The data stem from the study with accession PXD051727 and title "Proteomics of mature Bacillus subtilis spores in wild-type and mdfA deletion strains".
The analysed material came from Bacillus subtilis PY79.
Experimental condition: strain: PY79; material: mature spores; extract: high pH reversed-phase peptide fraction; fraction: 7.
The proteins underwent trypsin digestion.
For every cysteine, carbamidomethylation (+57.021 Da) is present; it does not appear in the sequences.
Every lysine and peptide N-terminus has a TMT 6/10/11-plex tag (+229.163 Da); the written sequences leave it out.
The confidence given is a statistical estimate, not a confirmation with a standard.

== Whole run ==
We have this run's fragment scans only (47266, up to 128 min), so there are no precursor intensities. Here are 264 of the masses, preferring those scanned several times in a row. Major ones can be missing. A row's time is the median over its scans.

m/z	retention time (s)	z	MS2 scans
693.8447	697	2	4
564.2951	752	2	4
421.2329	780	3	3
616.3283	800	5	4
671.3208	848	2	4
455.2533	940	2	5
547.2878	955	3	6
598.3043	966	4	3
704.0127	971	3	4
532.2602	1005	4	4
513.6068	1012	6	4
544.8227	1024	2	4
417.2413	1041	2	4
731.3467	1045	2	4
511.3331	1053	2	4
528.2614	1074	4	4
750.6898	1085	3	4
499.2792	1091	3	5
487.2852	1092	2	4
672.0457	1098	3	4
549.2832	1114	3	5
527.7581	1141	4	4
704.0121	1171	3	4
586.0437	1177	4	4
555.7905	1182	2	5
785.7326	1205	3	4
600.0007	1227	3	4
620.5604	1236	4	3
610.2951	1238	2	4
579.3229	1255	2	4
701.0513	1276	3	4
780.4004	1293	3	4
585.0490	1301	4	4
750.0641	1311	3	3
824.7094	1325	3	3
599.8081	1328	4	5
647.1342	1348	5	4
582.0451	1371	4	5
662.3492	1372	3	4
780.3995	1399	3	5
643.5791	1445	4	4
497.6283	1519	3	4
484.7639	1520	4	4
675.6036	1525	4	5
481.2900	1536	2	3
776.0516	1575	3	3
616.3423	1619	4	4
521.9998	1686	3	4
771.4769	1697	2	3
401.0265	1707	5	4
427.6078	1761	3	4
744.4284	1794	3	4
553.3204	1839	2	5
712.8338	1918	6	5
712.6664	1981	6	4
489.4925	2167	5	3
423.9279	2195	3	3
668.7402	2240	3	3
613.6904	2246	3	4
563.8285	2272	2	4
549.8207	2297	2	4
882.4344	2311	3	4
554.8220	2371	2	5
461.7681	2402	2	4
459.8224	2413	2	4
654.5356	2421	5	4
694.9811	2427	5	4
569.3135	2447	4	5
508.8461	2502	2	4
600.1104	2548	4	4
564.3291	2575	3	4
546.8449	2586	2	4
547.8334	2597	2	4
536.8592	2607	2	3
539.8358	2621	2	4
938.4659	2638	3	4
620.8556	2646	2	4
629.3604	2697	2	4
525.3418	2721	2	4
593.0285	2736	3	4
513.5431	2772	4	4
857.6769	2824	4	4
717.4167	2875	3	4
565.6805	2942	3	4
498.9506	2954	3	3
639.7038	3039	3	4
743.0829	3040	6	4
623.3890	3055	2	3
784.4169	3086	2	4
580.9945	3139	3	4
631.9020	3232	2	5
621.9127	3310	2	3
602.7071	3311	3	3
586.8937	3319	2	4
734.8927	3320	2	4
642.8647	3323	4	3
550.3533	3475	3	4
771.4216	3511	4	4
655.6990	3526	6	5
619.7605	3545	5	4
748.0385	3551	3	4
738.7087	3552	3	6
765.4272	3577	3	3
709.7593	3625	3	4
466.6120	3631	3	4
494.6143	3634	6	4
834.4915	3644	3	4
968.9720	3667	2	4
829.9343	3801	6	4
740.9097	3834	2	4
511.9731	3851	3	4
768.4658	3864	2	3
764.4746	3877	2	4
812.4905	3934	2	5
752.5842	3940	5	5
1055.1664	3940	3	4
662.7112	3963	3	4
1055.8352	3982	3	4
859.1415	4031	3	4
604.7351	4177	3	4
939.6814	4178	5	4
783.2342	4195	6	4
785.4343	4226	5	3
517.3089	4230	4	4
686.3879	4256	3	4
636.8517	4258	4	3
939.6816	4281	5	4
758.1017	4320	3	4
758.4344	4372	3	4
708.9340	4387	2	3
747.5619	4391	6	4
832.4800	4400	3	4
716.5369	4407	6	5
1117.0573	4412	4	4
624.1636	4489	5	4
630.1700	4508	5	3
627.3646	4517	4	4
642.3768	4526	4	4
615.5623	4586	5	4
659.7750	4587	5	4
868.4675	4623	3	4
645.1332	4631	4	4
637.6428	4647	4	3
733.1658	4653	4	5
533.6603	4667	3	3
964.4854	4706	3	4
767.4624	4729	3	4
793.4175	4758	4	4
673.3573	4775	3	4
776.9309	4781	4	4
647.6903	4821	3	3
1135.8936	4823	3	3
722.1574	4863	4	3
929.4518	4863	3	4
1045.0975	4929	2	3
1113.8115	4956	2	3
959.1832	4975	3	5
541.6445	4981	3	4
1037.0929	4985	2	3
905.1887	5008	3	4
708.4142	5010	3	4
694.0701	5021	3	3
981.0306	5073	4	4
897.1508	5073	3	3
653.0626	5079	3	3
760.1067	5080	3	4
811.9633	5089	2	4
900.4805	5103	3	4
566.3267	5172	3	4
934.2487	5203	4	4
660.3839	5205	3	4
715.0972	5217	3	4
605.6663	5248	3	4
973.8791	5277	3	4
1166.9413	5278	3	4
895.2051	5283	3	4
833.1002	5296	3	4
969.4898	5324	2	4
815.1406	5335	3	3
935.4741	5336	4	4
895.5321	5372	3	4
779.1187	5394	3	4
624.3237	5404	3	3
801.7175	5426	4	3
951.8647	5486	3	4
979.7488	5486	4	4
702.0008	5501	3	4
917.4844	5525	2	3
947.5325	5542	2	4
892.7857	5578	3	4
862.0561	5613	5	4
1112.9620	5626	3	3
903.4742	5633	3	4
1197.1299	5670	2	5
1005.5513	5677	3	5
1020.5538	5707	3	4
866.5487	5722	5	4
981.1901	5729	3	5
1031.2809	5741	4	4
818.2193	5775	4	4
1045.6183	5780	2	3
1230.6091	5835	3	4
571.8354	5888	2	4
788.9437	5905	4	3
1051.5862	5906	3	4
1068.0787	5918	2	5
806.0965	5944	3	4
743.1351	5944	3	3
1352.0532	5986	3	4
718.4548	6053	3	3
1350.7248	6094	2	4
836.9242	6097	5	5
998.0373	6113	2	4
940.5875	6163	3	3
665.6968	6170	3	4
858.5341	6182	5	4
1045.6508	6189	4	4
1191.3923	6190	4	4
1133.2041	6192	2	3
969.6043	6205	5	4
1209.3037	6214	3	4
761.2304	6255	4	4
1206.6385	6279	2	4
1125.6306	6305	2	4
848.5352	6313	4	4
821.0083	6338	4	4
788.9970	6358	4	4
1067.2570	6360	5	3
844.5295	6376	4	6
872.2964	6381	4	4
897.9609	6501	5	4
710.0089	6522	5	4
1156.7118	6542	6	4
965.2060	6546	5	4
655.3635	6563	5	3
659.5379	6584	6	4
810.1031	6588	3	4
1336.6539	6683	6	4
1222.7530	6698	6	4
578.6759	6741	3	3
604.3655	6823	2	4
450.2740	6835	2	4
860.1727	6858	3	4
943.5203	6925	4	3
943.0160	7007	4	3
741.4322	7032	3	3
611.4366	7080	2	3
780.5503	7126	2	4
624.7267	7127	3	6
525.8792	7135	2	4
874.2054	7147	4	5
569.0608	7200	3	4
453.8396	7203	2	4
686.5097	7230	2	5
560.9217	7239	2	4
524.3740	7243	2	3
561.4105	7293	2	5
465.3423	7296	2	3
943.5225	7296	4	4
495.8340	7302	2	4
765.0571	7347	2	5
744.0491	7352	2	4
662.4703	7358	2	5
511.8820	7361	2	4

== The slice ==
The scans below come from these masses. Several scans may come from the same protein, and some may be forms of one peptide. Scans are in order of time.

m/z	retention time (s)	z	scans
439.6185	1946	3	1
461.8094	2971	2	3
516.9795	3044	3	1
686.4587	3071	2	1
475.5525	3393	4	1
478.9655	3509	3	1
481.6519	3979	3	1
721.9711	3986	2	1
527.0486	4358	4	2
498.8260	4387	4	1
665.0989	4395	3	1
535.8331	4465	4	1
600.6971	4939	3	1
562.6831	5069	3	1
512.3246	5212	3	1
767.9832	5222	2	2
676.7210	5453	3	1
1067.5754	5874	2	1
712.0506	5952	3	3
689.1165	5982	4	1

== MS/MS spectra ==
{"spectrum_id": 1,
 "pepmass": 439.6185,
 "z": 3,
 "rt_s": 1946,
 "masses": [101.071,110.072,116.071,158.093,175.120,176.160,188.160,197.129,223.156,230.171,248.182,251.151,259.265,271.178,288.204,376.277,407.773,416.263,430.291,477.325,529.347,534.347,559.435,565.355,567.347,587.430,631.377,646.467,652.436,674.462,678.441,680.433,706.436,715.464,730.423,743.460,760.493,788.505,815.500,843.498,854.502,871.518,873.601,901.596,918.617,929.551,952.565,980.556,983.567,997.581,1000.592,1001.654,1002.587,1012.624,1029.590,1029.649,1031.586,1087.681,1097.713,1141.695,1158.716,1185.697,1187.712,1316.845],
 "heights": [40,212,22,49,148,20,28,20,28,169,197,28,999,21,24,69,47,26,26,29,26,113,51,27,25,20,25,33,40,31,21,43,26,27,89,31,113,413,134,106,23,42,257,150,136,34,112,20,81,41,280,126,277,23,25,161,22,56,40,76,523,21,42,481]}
Marked peaks:
| m/z | ion |
|---|---|
| 175.12 | y1 +R |
| 288.20 | y2 +L |
| 416.26 | y3 +Q |
| 529.35 | y4 +L |
| 730.42 | y6 +SN |
| 587.43 | b1 +K |
| 674.46 | b2 +S |
| 788.51 | b3 +N |
| 901.60 | b4 +L |
| 1029.65 | b5 +Q |
| 158.09 | y1-NH3 |
| 271.18 | y2-NH3 |
| 1012.62 | b5-NH3 |
| 559.44 | a1 |
| 646.47 | a2 |
| 873.60 | a4 |
| 1001.65 | a5 |
| 1316.85 | precursor |
| 101.07 | Q immonium |
| 230.17 | intact tag |
Top candidate: KSNLQLR, probability 99%
Protein: Lon protease 1 (lon1, P37945)

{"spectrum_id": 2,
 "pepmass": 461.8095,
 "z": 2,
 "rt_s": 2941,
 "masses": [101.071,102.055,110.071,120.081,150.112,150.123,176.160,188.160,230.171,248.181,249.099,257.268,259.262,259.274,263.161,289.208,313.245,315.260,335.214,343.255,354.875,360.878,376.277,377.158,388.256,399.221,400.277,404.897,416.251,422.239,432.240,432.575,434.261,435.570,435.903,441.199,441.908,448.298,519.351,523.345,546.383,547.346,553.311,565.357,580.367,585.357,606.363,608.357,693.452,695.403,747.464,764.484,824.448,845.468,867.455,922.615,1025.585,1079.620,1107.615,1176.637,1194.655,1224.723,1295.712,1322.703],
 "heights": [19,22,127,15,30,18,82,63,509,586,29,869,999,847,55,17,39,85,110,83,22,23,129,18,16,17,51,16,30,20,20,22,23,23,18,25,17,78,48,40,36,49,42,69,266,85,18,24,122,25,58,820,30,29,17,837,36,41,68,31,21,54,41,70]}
Marked peaks: no assignments
Top candidate: not identified

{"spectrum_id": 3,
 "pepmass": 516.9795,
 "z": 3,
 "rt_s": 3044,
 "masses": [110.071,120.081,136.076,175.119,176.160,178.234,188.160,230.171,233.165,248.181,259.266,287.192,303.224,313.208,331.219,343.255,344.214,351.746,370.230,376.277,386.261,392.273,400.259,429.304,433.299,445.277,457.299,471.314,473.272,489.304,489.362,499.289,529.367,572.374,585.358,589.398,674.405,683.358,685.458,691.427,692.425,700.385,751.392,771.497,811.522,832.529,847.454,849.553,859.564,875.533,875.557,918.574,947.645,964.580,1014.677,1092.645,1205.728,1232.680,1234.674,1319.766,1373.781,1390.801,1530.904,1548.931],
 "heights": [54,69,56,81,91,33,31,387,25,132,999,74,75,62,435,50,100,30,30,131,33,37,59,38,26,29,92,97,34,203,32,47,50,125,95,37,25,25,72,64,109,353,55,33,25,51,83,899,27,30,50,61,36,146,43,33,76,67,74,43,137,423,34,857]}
Marked peaks:
| m/z | ion |
|---|---|
| 175.12 | y1 +R |
| 589.40 | y3 +GK |
| 351.75 | y4++ +I |
| 849.55 | y5 +F |
| 964.58 | y6 +D |
| 1092.65 | y7 +Q |
| 1205.73 | y8 +L |
| 344.21 | b1 +N |
| 457.30 | b2 +L |
| 585.36 | b3 +Q |
| 700.39 | b4 +D |
| 847.45 | b5 +F |
| 572.37 | y3-NH3 |
| 685.46 | y4-NH3 |
| 832.53 | y5-NH3 |
| 683.36 | b4-NH3 |
| 429.30 | a2 |
| 1548.93 | precursor |
| 120.08 | F immonium |
| 230.17 | intact tag |
Top candidate: NLQDFIGKR, probability 99%
Protein: Lon protease 1 (lon1, P37945)

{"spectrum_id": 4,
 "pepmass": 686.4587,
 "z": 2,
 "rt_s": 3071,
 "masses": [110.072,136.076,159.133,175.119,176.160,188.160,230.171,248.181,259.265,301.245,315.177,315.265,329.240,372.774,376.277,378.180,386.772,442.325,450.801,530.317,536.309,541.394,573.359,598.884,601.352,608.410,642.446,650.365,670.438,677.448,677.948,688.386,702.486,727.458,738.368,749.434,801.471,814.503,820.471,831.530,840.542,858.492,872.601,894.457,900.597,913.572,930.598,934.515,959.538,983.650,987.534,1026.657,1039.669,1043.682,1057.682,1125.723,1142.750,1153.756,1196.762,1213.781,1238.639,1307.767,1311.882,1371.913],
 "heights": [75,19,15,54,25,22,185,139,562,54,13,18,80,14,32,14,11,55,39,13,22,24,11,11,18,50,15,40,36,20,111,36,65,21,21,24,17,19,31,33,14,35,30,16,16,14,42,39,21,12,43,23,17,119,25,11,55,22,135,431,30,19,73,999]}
Marked peaks:
| m/z | ion |
|---|---|
| 175.12 | y1 +R |
| 702.49 | y4 +GLK |
| 831.53 | y5 +E |
| 930.60 | y6 +V |
| 1043.68 | y7 +L |
| 329.24 | b1 +V |
| 442.33 | b2 +L |
| 541.39 | b3 +V |
| 670.44 | b4 +E |
| 727.46 | b5 +G |
| 840.54 | b6 +L |
| 814.50 | y5-NH3 |
| 913.57 | y6-NH3 |
| 1026.66 | y7-NH3 |
| 301.25 | a1 |
| 642.45 | a4 |
| 677.95 | precursor-NH3++ |
| 1371.91 | precursor |
| 230.17 | intact tag |
Top candidate: VLVEGLKR, probability 98%
Protein: Lon protease 1 (lon1, P37945)

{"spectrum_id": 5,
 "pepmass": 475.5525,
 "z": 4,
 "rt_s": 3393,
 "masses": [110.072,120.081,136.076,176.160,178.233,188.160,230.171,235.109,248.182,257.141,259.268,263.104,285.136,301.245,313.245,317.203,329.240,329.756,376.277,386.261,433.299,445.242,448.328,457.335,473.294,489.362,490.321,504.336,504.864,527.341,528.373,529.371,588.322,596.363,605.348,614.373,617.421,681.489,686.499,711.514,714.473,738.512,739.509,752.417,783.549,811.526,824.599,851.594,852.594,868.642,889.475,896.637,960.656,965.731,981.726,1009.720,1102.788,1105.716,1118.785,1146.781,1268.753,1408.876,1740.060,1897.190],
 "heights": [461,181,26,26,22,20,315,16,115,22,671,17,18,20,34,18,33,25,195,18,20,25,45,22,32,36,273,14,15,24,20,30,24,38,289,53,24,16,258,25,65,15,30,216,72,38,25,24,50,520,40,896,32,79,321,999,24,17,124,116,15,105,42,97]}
Marked peaks:
| m/z | ion |
|---|---|
| 376.28 | y1 +K |
| 490.32 | y2 +N |
| 605.35 | y3 +D |
| 752.42 | y4 +F |
| 889.48 | y5 +H |
| 445.24 | y5++ |
| 329.24 | b1 +V |
| 686.50 | b2 +K |
| 783.55 | b3 +P |
| 896.64 | b4 +I |
| 1009.72 | b5 +L |
| 1146.78 | b6 +H |
| 1408.88 | b8 +FD |
| 473.29 | y2-NH3 |
| 588.32 | y3-NH3 |
| 301.25 | a1 |
| 868.64 | a4 |
| 981.73 | a5 |
| 1118.79 | a6 |
| 235.11 | internal FD-CO |
| 257.14 | internal HF-CO |
| 263.10 | internal FD |
| 285.14 | internal HF |
| 681.49 | internal KPIL |
| 110.07 | H immonium |
| 120.08 | F immonium |
| 230.17 | intact tag |
Top candidate: VKPILHFDNK at M+1, probability 99%
Protein: Protein DegV (degV, P32436)

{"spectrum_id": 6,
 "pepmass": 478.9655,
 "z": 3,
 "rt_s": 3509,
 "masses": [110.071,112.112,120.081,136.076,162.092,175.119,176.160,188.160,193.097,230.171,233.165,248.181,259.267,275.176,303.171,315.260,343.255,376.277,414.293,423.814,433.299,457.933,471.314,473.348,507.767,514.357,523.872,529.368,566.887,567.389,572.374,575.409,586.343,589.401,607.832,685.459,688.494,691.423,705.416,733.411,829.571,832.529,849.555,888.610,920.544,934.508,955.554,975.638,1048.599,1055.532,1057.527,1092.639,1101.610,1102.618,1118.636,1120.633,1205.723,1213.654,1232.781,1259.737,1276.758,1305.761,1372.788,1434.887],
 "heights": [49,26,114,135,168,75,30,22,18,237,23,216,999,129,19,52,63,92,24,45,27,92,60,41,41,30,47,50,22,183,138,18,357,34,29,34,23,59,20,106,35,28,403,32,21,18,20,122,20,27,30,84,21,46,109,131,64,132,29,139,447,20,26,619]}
Against scan 3, the neutral mass is about 114.04 Da lighter. The peaks in common include scan 3's y1, y3, y5 and y7. Shifted by that mass: scan 3's b2 to 343.26 (b1 here), b3 to 471.31 (b2 here), b4 to 586.34 (b3 here), b5 to 733.41 (b4 here).
Marked peaks:
| m/z | ion |
|---|---|
| 175.12 | y1 +R |
| 589.40 | y3 +GK |
| 849.56 | y5 +FI |
| 1092.64 | y7 +QD |
| 343.26 | b1 +L |
| 471.31 | b2 +Q |
| 586.34 | b3 +D |
| 733.41 | b4 +F |
| 572.37 | y3-NH3 |
| 685.46 | y4-NH3 |
| 832.53 | y5-NH3 |
| 315.26 | a1 |
| 705.42 | a4 |
| 1434.89 | precursor |
| 120.08 | F immonium |
| 230.17 | intact tag |
Top candidate: LQDFIGKR, probability 99%
Protein: Lon protease 1 (lon1, P37945)

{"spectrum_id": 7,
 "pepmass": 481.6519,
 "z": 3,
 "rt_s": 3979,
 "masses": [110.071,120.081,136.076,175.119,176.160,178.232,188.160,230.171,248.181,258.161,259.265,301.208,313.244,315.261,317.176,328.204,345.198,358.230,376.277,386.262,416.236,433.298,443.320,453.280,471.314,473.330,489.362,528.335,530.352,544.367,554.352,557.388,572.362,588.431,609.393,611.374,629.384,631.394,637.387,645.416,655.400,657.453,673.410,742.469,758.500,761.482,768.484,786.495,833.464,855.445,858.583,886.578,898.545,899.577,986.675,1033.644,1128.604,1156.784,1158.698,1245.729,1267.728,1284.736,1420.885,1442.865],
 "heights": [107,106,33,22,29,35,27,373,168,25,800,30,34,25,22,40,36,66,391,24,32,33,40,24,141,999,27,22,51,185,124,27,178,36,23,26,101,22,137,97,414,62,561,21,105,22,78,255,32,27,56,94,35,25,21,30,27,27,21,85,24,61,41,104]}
Marked peaks:
| m/z | ion |
|---|---|
| 376.28 | y1 +K |
| 473.33 | y2 +P |
| 544.37 | y3 +A |
| 657.45 | y4 +I |
| 301.21 | b1 +A |
| 358.23 | b2 +G |
| 471.31 | b3 +L |
| 572.36 | b4 +T |
| 673.41 | b5 +T |
| 786.50 | b6 +I |
| 899.58 | b7 +I |
| 554.35 | b4-H2O |
| 655.40 | b5-H2O |
| 768.48 | b6-H2O |
| 443.32 | a3 |
| 645.42 | a5 |
| 758.50 | a6 |
| 230.17 | intact tag |
Top candidate: AGLTTIIAPK, probability 99%
Protein: Lon protease 1 (lon1, P37945)

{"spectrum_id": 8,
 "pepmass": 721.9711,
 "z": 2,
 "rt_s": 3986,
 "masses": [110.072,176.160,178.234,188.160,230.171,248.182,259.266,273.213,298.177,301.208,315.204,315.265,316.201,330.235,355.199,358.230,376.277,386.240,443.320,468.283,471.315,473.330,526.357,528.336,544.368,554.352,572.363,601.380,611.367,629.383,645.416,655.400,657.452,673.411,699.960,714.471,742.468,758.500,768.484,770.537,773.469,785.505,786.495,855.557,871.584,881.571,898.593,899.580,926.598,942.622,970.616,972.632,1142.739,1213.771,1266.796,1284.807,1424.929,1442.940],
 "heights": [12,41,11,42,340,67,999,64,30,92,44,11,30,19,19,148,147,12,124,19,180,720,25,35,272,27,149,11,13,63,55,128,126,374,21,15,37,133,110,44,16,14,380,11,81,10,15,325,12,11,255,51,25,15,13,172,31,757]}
The same neutral mass as scan 7, in a different charge state and at about the same time. Shared peaks include that scan's b4, b5, b6, b7, y1, y2, y3 and y4.
Marked peaks:
| m/z | ion |
|---|---|
| 376.28 | y1 +K |
| 473.33 | y2 +P |
| 544.37 | y3 +A |
| 657.45 | y4 +I |
| 770.54 | y5 +I |
| 871.58 | y6 +T |
| 972.63 | y7 +T |
| 1142.74 | y9 +GL |
| 301.21 | b1 +A |
| 358.23 | b2 +G |
| 471.32 | b3 +L |
| 572.36 | b4 +T |
| 673.41 | b5 +T |
| 786.50 | b6 +I |
| 899.58 | b7 +I |
| 970.62 | b8 +A |
| 526.36 | y3-H2O |
| 554.35 | b4-H2O |
| 655.40 | b5-H2O |
| 768.48 | b6-H2O |
| 881.57 | b7-H2O |
| 273.21 | a1 |
| 330.24 | a2 |
| 443.32 | a3 |
| 645.42 | a5 |
| 758.50 | a6 |
| 942.62 | a8 |
| 1442.94 | precursor |
| 230.17 | intact tag |
Top candidate: AGLTTIIAPK, probability 99%
Protein: Lon protease 1 (lon1, P37945)

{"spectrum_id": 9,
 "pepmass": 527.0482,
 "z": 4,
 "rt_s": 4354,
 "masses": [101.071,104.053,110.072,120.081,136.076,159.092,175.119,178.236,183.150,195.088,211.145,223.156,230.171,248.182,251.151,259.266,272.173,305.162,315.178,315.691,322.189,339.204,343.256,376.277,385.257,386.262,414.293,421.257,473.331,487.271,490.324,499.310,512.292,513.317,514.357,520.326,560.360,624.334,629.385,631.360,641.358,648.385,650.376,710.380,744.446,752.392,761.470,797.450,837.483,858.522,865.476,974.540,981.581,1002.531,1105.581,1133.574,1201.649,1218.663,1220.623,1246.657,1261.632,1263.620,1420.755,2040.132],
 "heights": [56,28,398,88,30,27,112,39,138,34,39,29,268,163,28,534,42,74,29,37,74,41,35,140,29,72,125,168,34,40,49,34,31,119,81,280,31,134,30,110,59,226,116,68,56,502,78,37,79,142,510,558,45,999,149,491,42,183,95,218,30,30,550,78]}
Marked peaks:
| m/z | ion |
|---|---|
| 175.12 | y1 +R |
| 322.19 | y2 +F |
| 421.26 | y3 +V |
| 520.33 | y4 +V |
| 648.39 | y5 +Q |
| 761.47 | y6 +L |
| 858.52 | y7 +P |
| 487.27 | b2 +EQ |
| 624.33 | b3 +H |
| 752.39 | b4 +Q |
| 865.48 | b5 +I |
| 1002.53 | b6 +H |
| 1133.57 | b7 +M |
| 1246.66 | b8 +I |
| 305.16 | y2-NH3 |
| 631.36 | y5-NH3 |
| 744.45 | y6-NH3 |
| 837.48 | a5 |
| 974.54 | a6 |
| 1105.58 | a7 |
| 1218.66 | a8 |
| 183.15 | internal IP-CO |
| 211.15 | internal IP |
| 223.16 | internal IH-CO |
| 251.15 | internal IH |
| 339.20 | internal PLQ |
| 101.07 | Q immonium |
| 104.05 | M immonium |
| 110.07 | H immonium |
| 120.08 | F immonium |
| 230.17 | intact tag |
Top candidate: EQHQIHMIPLQVVFR at M+1, probability 99%
Protein: Protein DegV (degV, P32436)

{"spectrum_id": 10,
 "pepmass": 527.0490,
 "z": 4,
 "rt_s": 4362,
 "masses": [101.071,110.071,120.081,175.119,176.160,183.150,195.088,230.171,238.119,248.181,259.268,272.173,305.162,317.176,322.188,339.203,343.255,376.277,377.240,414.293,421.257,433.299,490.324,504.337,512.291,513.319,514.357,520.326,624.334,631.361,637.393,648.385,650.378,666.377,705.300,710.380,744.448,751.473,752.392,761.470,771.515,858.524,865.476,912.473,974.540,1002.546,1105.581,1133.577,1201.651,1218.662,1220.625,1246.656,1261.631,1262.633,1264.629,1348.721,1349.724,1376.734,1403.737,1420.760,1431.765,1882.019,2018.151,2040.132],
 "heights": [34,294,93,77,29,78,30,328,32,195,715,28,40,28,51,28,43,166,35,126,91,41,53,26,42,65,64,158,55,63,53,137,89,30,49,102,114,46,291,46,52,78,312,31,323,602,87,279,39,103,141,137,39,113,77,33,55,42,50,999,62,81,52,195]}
Marked peaks:
| m/z | ion |
|---|---|
| 175.12 | y1 +R |
| 322.19 | y2 +F |
| 421.26 | y3 +V |
| 520.33 | y4 +V |
| 648.39 | y5 +Q |
| 761.47 | y6 +L |
| 858.52 | y7 +P |
| 624.33 | b3 +EQH |
| 752.39 | b4 +Q |
| 865.48 | b5 +I |
| 1133.58 | b7 +HM |
| 1246.66 | b8 +I |
| 305.16 | y2-NH3 |
| 631.36 | y5-NH3 |
| 744.45 | y6-NH3 |
| 1105.58 | a7 |
| 1218.66 | a8 |
| 339.20 | internal PLQ |
| 101.07 | Q immonium |
| 110.07 | H immonium |
| 120.08 | F immonium |
| 230.17 | intact tag |
Top candidate: EQHQIHMIPLQVVFR at M+1, probability 99%
Protein: Protein DegV (degV, P32436)

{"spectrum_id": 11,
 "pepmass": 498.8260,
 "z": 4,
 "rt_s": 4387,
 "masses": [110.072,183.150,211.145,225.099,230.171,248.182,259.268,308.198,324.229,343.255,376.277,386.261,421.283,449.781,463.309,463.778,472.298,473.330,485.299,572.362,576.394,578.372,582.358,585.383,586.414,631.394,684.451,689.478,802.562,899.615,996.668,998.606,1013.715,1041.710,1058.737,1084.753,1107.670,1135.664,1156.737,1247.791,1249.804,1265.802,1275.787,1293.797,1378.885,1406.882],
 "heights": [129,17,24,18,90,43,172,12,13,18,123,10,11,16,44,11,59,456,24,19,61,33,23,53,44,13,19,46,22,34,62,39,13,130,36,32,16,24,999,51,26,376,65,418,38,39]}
Marked peaks:
| m/z | ion |
|---|---|
| 376.28 | y1 +K |
| 473.33 | y2 +P |
| 586.41 | y3 +L |
| 343.26 | b1 +L |
| 472.30 | b2 +E |
| 585.38 | b3 +I |
| 684.45 | b4 +V |
| 1041.71 | b5 +K |
| 1156.74 | b6 +D |
| 1293.80 | b7 +H |
| 1406.88 | b8 +L |
| 1275.79 | b7-H2O |
| 1013.72 | a5 |
| 1265.80 | a7 |
| 1378.89 | a8 |
| 183.15 | internal LP-CO |
| 211.15 | internal LP |
| 324.23 | internal LLP |
| 572.36 | internal VKD |
| 110.07 | H immonium |
| 230.17 | intact tag |
Top candidate: LEIVKDHLLPK, probability 99%
Protein: Lon protease 1 (lon1, P37945)

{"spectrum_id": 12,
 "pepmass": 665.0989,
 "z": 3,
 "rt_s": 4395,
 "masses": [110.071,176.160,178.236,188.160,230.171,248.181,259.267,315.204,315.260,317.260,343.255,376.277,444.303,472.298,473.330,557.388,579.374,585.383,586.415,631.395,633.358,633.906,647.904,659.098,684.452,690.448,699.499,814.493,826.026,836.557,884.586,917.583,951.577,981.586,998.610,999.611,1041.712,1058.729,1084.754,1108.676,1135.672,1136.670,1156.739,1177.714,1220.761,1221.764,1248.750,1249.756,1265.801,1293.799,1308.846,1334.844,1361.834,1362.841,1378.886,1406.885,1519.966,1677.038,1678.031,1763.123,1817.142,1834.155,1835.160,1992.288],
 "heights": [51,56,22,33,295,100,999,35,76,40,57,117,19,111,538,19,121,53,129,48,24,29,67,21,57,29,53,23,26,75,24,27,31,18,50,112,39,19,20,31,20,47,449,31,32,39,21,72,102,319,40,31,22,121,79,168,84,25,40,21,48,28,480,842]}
Marked peaks:
| m/z | ion |
|---|---|
| 376.28 | y1 +K |
| 473.33 | y2 +P |
| 586.42 | y3 +L |
| 699.50 | y4 +L |
| 836.56 | y5 +H |
| 951.58 | y6 +D |
| 1308.85 | y7 +K |
| 343.26 | b1 +L |
| 472.30 | b2 +E |
| 585.38 | b3 +I |
| 684.45 | b4 +V |
| 1041.71 | b5 +K |
| 1156.74 | b6 +D |
| 1293.80 | b7 +H |
| 1406.89 | b8 +L |
| 1519.97 | b9 +L |
| 315.26 | a1 |
| 444.30 | a2 |
| 557.39 | a3 |
| 1265.80 | a7 |
| 1378.89 | a8 |
| 659.10 | precursor-NH3+++ |
| 1992.29 | precursor |
| 110.07 | H immonium |
| 230.17 | intact tag |
Top candidate: LEIVKDHLLPK at M+1, probability 99%
Protein: Lon protease 1 (lon1, P37945)

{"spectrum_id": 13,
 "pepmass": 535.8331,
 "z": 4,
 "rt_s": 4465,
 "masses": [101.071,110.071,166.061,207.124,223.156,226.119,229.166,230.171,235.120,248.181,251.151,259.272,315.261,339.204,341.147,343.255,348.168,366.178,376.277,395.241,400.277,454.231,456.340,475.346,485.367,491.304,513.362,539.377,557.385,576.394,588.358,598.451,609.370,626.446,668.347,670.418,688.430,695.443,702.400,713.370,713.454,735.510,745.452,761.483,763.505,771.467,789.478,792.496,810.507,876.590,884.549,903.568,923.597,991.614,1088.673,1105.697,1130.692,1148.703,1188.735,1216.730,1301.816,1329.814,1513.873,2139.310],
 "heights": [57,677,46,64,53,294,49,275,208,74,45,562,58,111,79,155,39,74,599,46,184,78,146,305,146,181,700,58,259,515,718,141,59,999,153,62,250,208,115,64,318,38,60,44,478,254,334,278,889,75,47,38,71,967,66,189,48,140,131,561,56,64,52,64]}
Marked peaks:
| m/z | ion |
|---|---|
| 376.28 | y1 +K |
| 475.35 | y2 +V |
| 576.39 | y3 +T |
| 713.45 | y4 +H |
| 810.51 | y5 +P |
| 923.60 | y6 +I |
| 1148.70 | y8 +PQ |
| 1513.87 | y11 +HID |
| 343.26 | b1 +L |
| 400.28 | b2 +G |
| 513.36 | b3 +L |
| 626.45 | b4 +I |
| 763.51 | b5 +H |
| 876.59 | b6 +I |
| 991.61 | b7 +D |
| 1088.67 | b8 +P |
| 1216.73 | b9 +Q |
| 1329.81 | b10 +I |
| 695.44 | y4-H2O |
| 792.50 | y5-H2O |
| 1130.69 | y8-H2O |
| 315.26 | a1 |
| 485.37 | a3 |
| 598.45 | a4 |
| 735.51 | a5 |
| 1188.74 | a9 |
| 1301.82 | a10 |
| 2139.31 | precursor |
| 207.12 | internal PH-CO |
| 223.16 | internal IH-CO |
| 226.12 | internal PQ |
| 235.12 | internal PH |
| 251.15 | internal IH |
| 339.20 | internal PQI |
| 341.15 | internal DPQ |
| 366.18 | internal HID |
| 454.23 | internal IDPQ |
| 101.07 | Q immonium |
| 110.07 | H immonium |
| 230.17 | intact tag |
Top candidate: LGLIHIDPQIPHTVK at M+1, probability 99%
Protein: Amidohydrolase AmhX (amhX, P54983)

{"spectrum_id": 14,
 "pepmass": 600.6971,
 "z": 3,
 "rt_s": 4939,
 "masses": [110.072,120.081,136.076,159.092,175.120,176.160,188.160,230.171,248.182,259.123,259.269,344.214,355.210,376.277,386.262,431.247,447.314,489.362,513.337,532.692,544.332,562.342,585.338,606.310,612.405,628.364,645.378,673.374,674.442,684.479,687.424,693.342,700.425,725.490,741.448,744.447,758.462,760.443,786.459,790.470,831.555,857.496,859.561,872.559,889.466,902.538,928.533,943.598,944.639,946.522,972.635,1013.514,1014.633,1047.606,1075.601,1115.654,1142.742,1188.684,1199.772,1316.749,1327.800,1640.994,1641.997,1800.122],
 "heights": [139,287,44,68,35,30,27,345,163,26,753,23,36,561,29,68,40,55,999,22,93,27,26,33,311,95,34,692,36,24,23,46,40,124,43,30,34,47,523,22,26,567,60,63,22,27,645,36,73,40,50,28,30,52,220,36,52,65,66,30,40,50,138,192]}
Marked peaks:
| m/z | ion |
|---|---|
| 376.28 | y1 +K |
| 513.34 | y2 +H |
| 612.41 | y3 +V |
| 725.49 | y4 +L |
| 872.56 | y5 +F |
| 943.60 | y6 +A |
| 1014.63 | y7 +A |
| 344.21 | b1 +N |
| 431.25 | b2 +S |
| 544.33 | b3 +I |
| 673.37 | b4 +E |
| 786.46 | b5 +I |
| 857.50 | b6 +A |
| 928.53 | b7 +A |
| 1075.60 | b8 +F |
| 1188.68 | b9 +L |
| 645.38 | a4 |
| 758.46 | a5 |
| 1047.61 | a8 |
| 110.07 | H immonium |
| 120.08 | F immonium |
| 230.17 | intact tag |
Top candidate: NSIEIAAFLVHK, probability 99%
Protein: Amidohydrolase AmhX (amhX, P54983)

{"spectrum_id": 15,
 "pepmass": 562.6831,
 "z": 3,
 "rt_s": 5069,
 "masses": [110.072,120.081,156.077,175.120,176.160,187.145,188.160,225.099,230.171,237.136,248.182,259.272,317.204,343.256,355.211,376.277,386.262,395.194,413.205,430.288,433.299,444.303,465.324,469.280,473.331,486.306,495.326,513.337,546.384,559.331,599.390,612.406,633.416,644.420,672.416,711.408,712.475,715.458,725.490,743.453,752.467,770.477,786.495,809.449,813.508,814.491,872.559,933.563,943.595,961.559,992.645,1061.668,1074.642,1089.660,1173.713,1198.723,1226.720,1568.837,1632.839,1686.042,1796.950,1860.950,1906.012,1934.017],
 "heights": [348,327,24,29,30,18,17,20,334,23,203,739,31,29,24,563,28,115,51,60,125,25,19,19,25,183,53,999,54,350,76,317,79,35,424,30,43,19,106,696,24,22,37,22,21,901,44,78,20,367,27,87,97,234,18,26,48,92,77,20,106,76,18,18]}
Compared with scan 14, this peptide measures about 114.04 Da lighter. Shared peaks include that scan's y1, y2, y3, y4, y5 and y6. Shifted by that mass: scan 14's b2 to 317.20 (b1 here), b3 to 430.29 (b2 here), b4 to 559.33 (b3 here), b5 to 672.42 (b4 here), b6 to 743.45 (b5 here).
Marked peaks:
| m/z | ion |
|---|---|
| 376.28 | y1 +K |
| 513.34 | y2 +H |
| 612.41 | y3 +V |
| 725.49 | y4 +L |
| 872.56 | y5 +F |
| 943.60 | y6 +A |
| 317.20 | b1 +S |
| 430.29 | b2 +I |
| 559.33 | b3 +E |
| 672.42 | b4 +I |
| 743.45 | b5 +A |
| 814.49 | b6 +A |
| 961.56 | b7 +F |
| 1074.64 | b8 +L |
| 1173.71 | b9 +V |
| 495.33 | y2-H2O |
| 644.42 | a4 |
| 715.46 | a5 |
| 786.50 | a6 |
| 933.56 | a7 |
| 1686.04 | precursor |
| 237.14 | internal VH |
| 110.07 | H immonium |
| 120.08 | F immonium |
| 230.17 | intact tag |
Top candidate: SIEIAAFLVHK, probability 99%
Protein: Amidohydrolase AmhX (amhX, P54983)

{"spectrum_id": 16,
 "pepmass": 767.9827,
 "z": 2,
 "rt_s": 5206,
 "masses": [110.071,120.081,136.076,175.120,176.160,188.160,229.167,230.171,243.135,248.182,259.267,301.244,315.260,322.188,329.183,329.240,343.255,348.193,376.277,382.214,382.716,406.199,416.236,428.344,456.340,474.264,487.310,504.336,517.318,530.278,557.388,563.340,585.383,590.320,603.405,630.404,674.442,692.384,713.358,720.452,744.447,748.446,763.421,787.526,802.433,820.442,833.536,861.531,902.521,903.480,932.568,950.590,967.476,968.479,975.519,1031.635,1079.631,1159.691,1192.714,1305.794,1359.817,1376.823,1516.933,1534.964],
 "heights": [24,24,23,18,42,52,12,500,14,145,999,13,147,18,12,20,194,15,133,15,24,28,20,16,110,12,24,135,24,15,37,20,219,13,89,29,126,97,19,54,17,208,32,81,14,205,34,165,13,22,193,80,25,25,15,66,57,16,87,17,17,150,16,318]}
Marked peaks:
| m/z | ion |
|---|---|
| 376.28 | y1 +K |
| 504.34 | y2 +Q |
| 603.41 | y3 +V |
| 674.44 | y4 +A |
| 787.53 | y5 +L |
| 950.59 | y6 +Y |
| 1079.63 | y7 +E |
| 1192.71 | y8 +L |
| 343.26 | b1 +I |
| 456.34 | b2 +L |
| 585.38 | b3 +E |
| 748.45 | b4 +Y |
| 861.53 | b5 +L |
| 932.57 | b6 +A |
| 1031.64 | b7 +V |
| 1159.69 | b8 +Q |
| 487.31 | y2-NH3 |
| 315.26 | a1 |
| 428.34 | a2 |
| 557.39 | a3 |
| 720.45 | a4 |
| 833.54 | a5 |
| 1534.96 | precursor |
| 243.14 | internal LE |
| 348.19 | internal YLA |
| 406.20 | internal LEY |
| 136.08 | Y immonium |
| 230.17 | intact tag |
Top candidate: ILEYLAVQK, probability 99%
Protein: Lon protease 1 (lon1, P37945)

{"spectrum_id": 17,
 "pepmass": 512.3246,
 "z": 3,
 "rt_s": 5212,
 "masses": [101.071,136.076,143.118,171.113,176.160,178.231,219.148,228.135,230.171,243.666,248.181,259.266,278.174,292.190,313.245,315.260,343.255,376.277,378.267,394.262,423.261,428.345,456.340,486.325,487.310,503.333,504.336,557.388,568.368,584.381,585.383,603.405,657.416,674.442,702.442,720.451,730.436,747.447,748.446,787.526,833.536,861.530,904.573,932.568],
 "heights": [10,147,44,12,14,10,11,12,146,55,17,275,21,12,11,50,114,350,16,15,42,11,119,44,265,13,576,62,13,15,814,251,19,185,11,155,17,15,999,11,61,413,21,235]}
Same neutral mass as scan 16, at another charge and at about the same time. Recurring here: that scan's b4, b5, b6, y1, y2, y3, y4 and y5.
Marked peaks:
| m/z | ion |
|---|---|
| 376.28 | y1 +K |
| 504.34 | y2 +Q |
| 603.41 | y3 +V |
| 674.44 | y4 +A |
| 787.53 | y5 +L |
| 394.26 | y5++ |
| 343.26 | b1 +I |
| 456.34 | b2 +L |
| 585.38 | b3 +E |
| 748.45 | b4 +Y |
| 861.53 | b5 +L |
| 932.57 | b6 +A |
| 486.33 | y2-H2O |
| 487.31 | y2-NH3 |
| 657.42 | y4-NH3 |
| 730.44 | b4-H2O |
| 315.26 | a1 |
| 428.35 | a2 |
| 557.39 | a3 |
| 720.45 | a4 |
| 833.54 | a5 |
| 904.57 | a6 |
| 143.12 | internal AV-CO |
| 171.11 | internal AV |
| 228.14 | internal VQ |
| 101.07 | Q immonium |
| 136.08 | Y immonium |
| 230.17 | intact tag |
Top candidate: ILEYLAVQK, probability 99%
Protein: Lon protease 1 (lon1, P37945)

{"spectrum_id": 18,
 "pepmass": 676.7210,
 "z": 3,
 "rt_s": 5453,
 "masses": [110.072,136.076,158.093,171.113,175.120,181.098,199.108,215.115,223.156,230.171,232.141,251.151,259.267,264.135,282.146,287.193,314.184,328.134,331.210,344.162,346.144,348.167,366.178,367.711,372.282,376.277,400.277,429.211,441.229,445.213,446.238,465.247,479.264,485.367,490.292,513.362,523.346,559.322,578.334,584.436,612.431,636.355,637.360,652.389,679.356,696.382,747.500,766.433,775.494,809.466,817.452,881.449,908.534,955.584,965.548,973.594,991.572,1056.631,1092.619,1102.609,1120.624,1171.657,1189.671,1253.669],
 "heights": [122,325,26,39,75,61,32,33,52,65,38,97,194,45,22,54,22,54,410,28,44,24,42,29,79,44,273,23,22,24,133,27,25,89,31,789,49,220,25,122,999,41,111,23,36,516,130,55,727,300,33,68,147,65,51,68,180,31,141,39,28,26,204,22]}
Marked peaks:
| m/z | ion |
|---|---|
| 175.12 | y1 +R |
| 232.14 | y2 +G |
| 331.21 | y3 +V |
| 446.24 | y4 +D |
| 559.32 | y5 +L |
| 696.38 | y6 +H |
| 809.47 | y7 +L |
| 908.53 | y8 +V |
| 1253.67 | y11 +PTM[Oxidation] |
| 287.19 | b1 +G |
| 400.28 | b2 +L |
| 513.36 | b3 +L |
| 612.43 | b4 +V |
| 775.49 | b5 +Y |
| 973.59 | b7 +PT |
| 1120.62 | b8 +M[Oxidation] |
| 158.09 | y1-NH3 |
| 215.12 | y2-NH3 |
| 314.18 | y3-NH3 |
| 429.21 | y4-NH3 |
| 679.36 | y6-NH3 |
| 991.57 | y9-CH4SO |
| 1092.62 | y10-CH4SO |
| 1189.67 | y11-CH4SO |
| 955.58 | b7-H2O |
| 1056.63 | b8-CH4SO |
| 372.28 | a2 |
| 485.37 | a3 |
| 584.44 | a4 |
| 747.50 | a5 |
| 171.11 | internal PT-CO |
| 181.10 | internal PT-H2O |
| 199.11 | internal PT |
| 223.16 | internal LH-CO |
| 251.15 | internal LH |
| 328.13 | internal PTM[Oxidation]-H2O |
| 346.14 | internal PTM[Oxidation] |
| 366.18 | internal HLD |
| 445.21 | internal PTM[Oxidation]V |
| 465.25 | internal HLDV |
| 479.26 | internal LHLD |
| 110.07 | H immonium |
| 136.08 | Y immonium |
| 230.17 | intact tag |
Top candidate: GLLVYPTM[Oxidation]VLHLDVGR, probability 99%
Protein: Lon protease 1 (lon1, P37945)

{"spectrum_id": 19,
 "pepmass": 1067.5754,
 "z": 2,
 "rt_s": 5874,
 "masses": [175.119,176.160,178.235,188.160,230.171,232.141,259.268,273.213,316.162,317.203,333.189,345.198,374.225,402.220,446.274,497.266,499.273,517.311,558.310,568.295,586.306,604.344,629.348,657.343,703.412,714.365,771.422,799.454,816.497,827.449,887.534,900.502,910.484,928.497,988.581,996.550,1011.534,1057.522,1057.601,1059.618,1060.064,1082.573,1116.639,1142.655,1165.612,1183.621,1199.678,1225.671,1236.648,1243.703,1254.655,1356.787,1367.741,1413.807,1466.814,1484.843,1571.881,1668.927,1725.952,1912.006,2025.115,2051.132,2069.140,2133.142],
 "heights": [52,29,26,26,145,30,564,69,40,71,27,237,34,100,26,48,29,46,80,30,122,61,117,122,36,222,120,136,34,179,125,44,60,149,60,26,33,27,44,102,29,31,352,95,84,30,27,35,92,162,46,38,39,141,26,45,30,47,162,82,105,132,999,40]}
Marked peaks:
| m/z | ion |
|---|---|
| 175.12 | y1 +R |
| 232.14 | y2 +G |
| 333.19 | y3 +T |
| 446.27 | y4 +L |
| 517.31 | y5 +A |
| 604.34 | y6 +S |
| 703.41 | y7 +V |
| 816.50 | y8 +L |
| 887.53 | y9 +A |
| 988.58 | y10 +T |
| 1059.62 | y11 +A |
| 345.20 | b1 +D |
| 402.22 | b2 +G |
| 499.27 | b3 +P |
| 586.31 | b4 +S |
| 657.34 | b5 +A |
| 714.37 | b6 +G |
| 827.45 | b7 +I |
| 928.50 | b8 +T |
| 316.16 | y3-NH3 |
| 1142.66 | y12-CH4SO |
| 1243.70 | y13-CH4SO |
| 1356.79 | y14-CH4SO |
| 1413.81 | y15-CH4SO |
| 1484.84 | y16-CH4SO |
| 1571.88 | y17-CH4SO |
| 1668.93 | y18-CH4SO |
| 1725.95 | y19-CH4SO |
| 568.30 | b4-H2O |
| 910.48 | b8-H2O |
| 1011.53 | b9-CH4SO |
| 1057.52 | b9-H2O |
| 1082.57 | b10-CH4SO |
| 1183.62 | b11-CH4SO |
| 1254.66 | b12-CH4SO |
| 1367.74 | b13-CH4SO |
| 1466.81 | b14-CH4SO |
| 317.20 | a1 |
| 374.23 | a2 |
| 558.31 | a4 |
| 629.35 | a5 |
| 799.45 | a7 |
| 900.50 | a8 |
| 230.17 | intact tag |
Top candidate: DGPSAGITM[Oxidation]ATALVSALTGR, probability 99%
Protein: Lon protease 1 (lon1, P37945)

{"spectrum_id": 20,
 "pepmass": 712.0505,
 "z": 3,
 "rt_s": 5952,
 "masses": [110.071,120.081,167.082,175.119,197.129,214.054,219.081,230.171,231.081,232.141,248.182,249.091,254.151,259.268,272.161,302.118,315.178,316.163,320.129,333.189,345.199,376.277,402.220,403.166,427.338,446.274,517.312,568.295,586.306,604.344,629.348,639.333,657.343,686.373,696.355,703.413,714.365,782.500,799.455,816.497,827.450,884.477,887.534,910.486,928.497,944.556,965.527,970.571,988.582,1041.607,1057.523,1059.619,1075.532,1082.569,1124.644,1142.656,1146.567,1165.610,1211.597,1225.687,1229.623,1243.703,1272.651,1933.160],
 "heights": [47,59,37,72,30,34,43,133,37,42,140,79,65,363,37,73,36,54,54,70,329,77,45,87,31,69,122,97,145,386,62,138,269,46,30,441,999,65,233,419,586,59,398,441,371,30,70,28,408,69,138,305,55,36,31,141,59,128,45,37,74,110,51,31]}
Same neutral mass as scan 19, at another charge. The peaks in common include that scan's y4, y5, y6, y7, y8, y9, y10 and y11.
Marked peaks:
| m/z | ion |
|---|---|
| 175.12 | y1 +R |
| 232.14 | y2 +G |
| 333.19 | y3 +T |
| 446.27 | y4 +L |
| 517.31 | y5 +A |
| 604.34 | y6 +S |
| 703.41 | y7 +V |
| 816.50 | y8 +L |
| 887.53 | y9 +A |
| 988.58 | y10 +T |
| 1059.62 | y11 +A |
| 345.20 | b1 +D |
| 402.22 | b2 +G |
| 586.31 | b4 +PS |
| 657.34 | b5 +A |
| 714.37 | b6 +G |
| 827.45 | b7 +I |
| 928.50 | b8 +T |
| 1075.53 | b9 +M[Oxidation] |
| 1146.57 | b10 +A |
| 315.18 | y3-H2O |
| 316.16 | y3-NH3 |
| 970.57 | y10-H2O |
| 1041.61 | y11-H2O |
| 1142.66 | y12-CH4SO |
| 1243.70 | y13-CH4SO |
| 568.30 | b4-H2O |
| 639.33 | b5-H2O |
| 696.36 | b6-H2O |
| 910.49 | b8-H2O |
| 1057.52 | b9-H2O |
| 1082.57 | b10-CH4SO |
| 629.35 | a5 |
| 686.37 | a6 |
| 799.46 | a7 |
| 219.08 | internal M[Oxidation]A |
| 231.08 | internal TM[Oxidation]-H2O |
| 249.09 | internal TM[Oxidation] |
| 254.15 | internal GIT-H2O |
| 272.16 | internal GIT |
| 302.12 | internal TM[Oxidation]A-H2O |
| 320.13 | internal TM[Oxidation]A |
| 230.17 | intact tag |
Top candidate: DGPSAGITM[Oxidation]ATALVSALTGR, probability 99%
Protein: Lon protease 1 (lon1, P37945)

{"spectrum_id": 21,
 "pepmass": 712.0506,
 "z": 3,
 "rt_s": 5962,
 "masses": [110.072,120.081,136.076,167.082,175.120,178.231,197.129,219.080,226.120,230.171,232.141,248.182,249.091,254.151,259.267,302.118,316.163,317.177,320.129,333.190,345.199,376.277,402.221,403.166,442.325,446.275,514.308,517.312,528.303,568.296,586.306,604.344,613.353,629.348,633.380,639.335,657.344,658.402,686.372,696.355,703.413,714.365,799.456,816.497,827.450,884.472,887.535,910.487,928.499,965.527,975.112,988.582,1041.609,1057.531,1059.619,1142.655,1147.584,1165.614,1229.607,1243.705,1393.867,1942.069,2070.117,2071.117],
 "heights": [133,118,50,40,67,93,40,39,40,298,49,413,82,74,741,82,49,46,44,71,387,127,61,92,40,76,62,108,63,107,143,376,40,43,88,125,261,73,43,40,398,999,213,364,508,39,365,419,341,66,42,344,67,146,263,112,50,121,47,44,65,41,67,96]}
The same precursor as scan 20 and at about the same time. Recurring here: that scan's y4, y5, y6, y7, y8, y9, y10 and y11.
Marked peaks:
| m/z | ion |
|---|---|
| 175.12 | y1 +R |
| 232.14 | y2 +G |
| 333.19 | y3 +T |
| 446.28 | y4 +L |
| 517.31 | y5 +A |
| 604.34 | y6 +S |
| 703.41 | y7 +V |
| 816.50 | y8 +L |
| 887.54 | y9 +A |
| 988.58 | y10 +T |
| 1059.62 | y11 +A |
| 345.20 | b1 +D |
| 402.22 | b2 +G |
| 586.31 | b4 +PS |
| 657.34 | b5 +A |
| 714.37 | b6 +G |
| 827.45 | b7 +I |
| 928.50 | b8 +T |
| 316.16 | y3-NH3 |
| 1041.61 | y11-H2O |
| 1142.66 | y12-CH4SO |
| 1243.71 | y13-CH4SO |
| 568.30 | b4-H2O |
| 639.34 | b5-H2O |
| 696.36 | b6-H2O |
| 910.49 | b8-H2O |
| 1057.53 | b9-H2O |
| 1229.61 | b11-H2O |
| 629.35 | a5 |
| 686.37 | a6 |
| 799.46 | a7 |
| 219.08 | internal M[Oxidation]A |
| 249.09 | internal TM[Oxidation] |
| 302.12 | internal TM[Oxidation]A-H2O |
| 320.13 | internal TM[Oxidation]A |
| 230.17 | intact tag |
Top candidate: DGPSAGITM[Oxidation]ATALVSALTGR, probability 99%
Protein: Lon protease 1 (lon1, P37945)

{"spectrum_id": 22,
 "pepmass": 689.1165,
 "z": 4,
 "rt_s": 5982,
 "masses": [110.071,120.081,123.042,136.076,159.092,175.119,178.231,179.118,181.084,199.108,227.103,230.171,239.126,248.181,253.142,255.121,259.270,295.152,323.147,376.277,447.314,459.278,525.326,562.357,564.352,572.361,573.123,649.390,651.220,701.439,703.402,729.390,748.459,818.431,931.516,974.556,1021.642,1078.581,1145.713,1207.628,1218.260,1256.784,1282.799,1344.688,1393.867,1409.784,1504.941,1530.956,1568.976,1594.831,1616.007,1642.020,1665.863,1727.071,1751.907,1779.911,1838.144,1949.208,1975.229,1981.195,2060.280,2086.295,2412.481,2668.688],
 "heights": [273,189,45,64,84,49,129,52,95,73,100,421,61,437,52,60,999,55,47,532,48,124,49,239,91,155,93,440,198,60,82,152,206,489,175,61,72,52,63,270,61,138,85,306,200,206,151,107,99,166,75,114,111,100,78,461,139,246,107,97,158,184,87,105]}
Marked peaks:
| m/z | ion |
|---|---|
| 376.28 | y1 +K |
| 562.36 | y2 +W |
| 649.39 | y3 +S |
| 748.46 | y4 +V |
| 974.56 | y6 +PE |
| 1409.78 | y10 |
| 459.28 | b2 +QT |
| 572.36 | b3 +I |
| 703.40 | b4 +M |
| 818.43 | b5 +D |
| 931.52 | b6 +I |
| 1078.58 | b7 +F |
| 1207.63 | b8 +E |
| 1344.69 | b9 +H |
| 729.39 | b10++ +L |
| 1594.83 | b11 +H |
| 1665.86 | b12 +A |
| 1779.91 | b13 +N |
| 1751.91 | a13 |
| 199.11 | internal PE-CO |
| 227.10 | internal PE |
| 323.15 | internal HAN |
| 110.07 | H immonium |
| 120.08 | F immonium |
| 159.09 | W immonium |
| 230.17 | intact tag |
Top candidate: QTIMDIFEHLHANPEVSWK, probability 99%
Protein: Amidohydrolase AmhX (amhX, P54983)

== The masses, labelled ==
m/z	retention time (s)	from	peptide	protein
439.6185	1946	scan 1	KSNLQLR	lon1
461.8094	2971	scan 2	unknown	-
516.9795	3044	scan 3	NLQDFIGKR	lon1
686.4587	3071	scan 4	VLVEGLKR	lon1
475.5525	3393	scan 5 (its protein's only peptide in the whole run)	VKPILHFDNK at M+1	degV (rests on one peptide)
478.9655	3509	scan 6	LQDFIGKR	lon1
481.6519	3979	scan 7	AGLTTIIAPK	lon1
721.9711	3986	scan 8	AGLTTIIAPK	lon1
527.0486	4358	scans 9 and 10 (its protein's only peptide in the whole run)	EQHQIHMIPLQVVFR at M+1	degV (rests on one peptide)
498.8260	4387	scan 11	LEIVKDHLLPK	lon1
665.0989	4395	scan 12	LEIVKDHLLPK at M+1	lon1
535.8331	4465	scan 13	LGLIHIDPQIPHTVK at M+1	amhX
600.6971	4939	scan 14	NSIEIAAFLVHK	amhX
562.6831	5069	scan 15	SIEIAAFLVHK	amhX
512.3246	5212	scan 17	ILEYLAVQK	lon1
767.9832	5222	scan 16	ILEYLAVQK	lon1
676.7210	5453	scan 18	GLLVYPTM[Oxidation]VLHLDVGR	lon1
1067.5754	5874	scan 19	DGPSAGITM[Oxidation]ATALVSALTGR	lon1
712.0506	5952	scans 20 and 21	DGPSAGITM[Oxidation]ATALVSALTGR	lon1
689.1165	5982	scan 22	QTIMDIFEHLHANPEVSWK	amhX

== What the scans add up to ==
- Scans 1, 3, 4, 6, 7, 8, 11, 12, 16, 17, 18, 19, 20 and 21: 9 peptides of Lon protease 1 (lon1, P37945). These scans cover residues 16-31, 88-95, 332-340, 498-508, 517-523, 572-580, 674-693 and 727-736 of its 774 residues.
- Scans 5, 9 and 10: 2 peptides of Protein DegV (degV, P32436). These scans cover residues 19-33 and 186-195 of its 281 residues.
- Scans 13, 14, 15 and 22: 4 peptides of Amidohydrolase AmhX (amhX, P54983). These scans cover residues 10-28 and 193-219 of its 383 residues.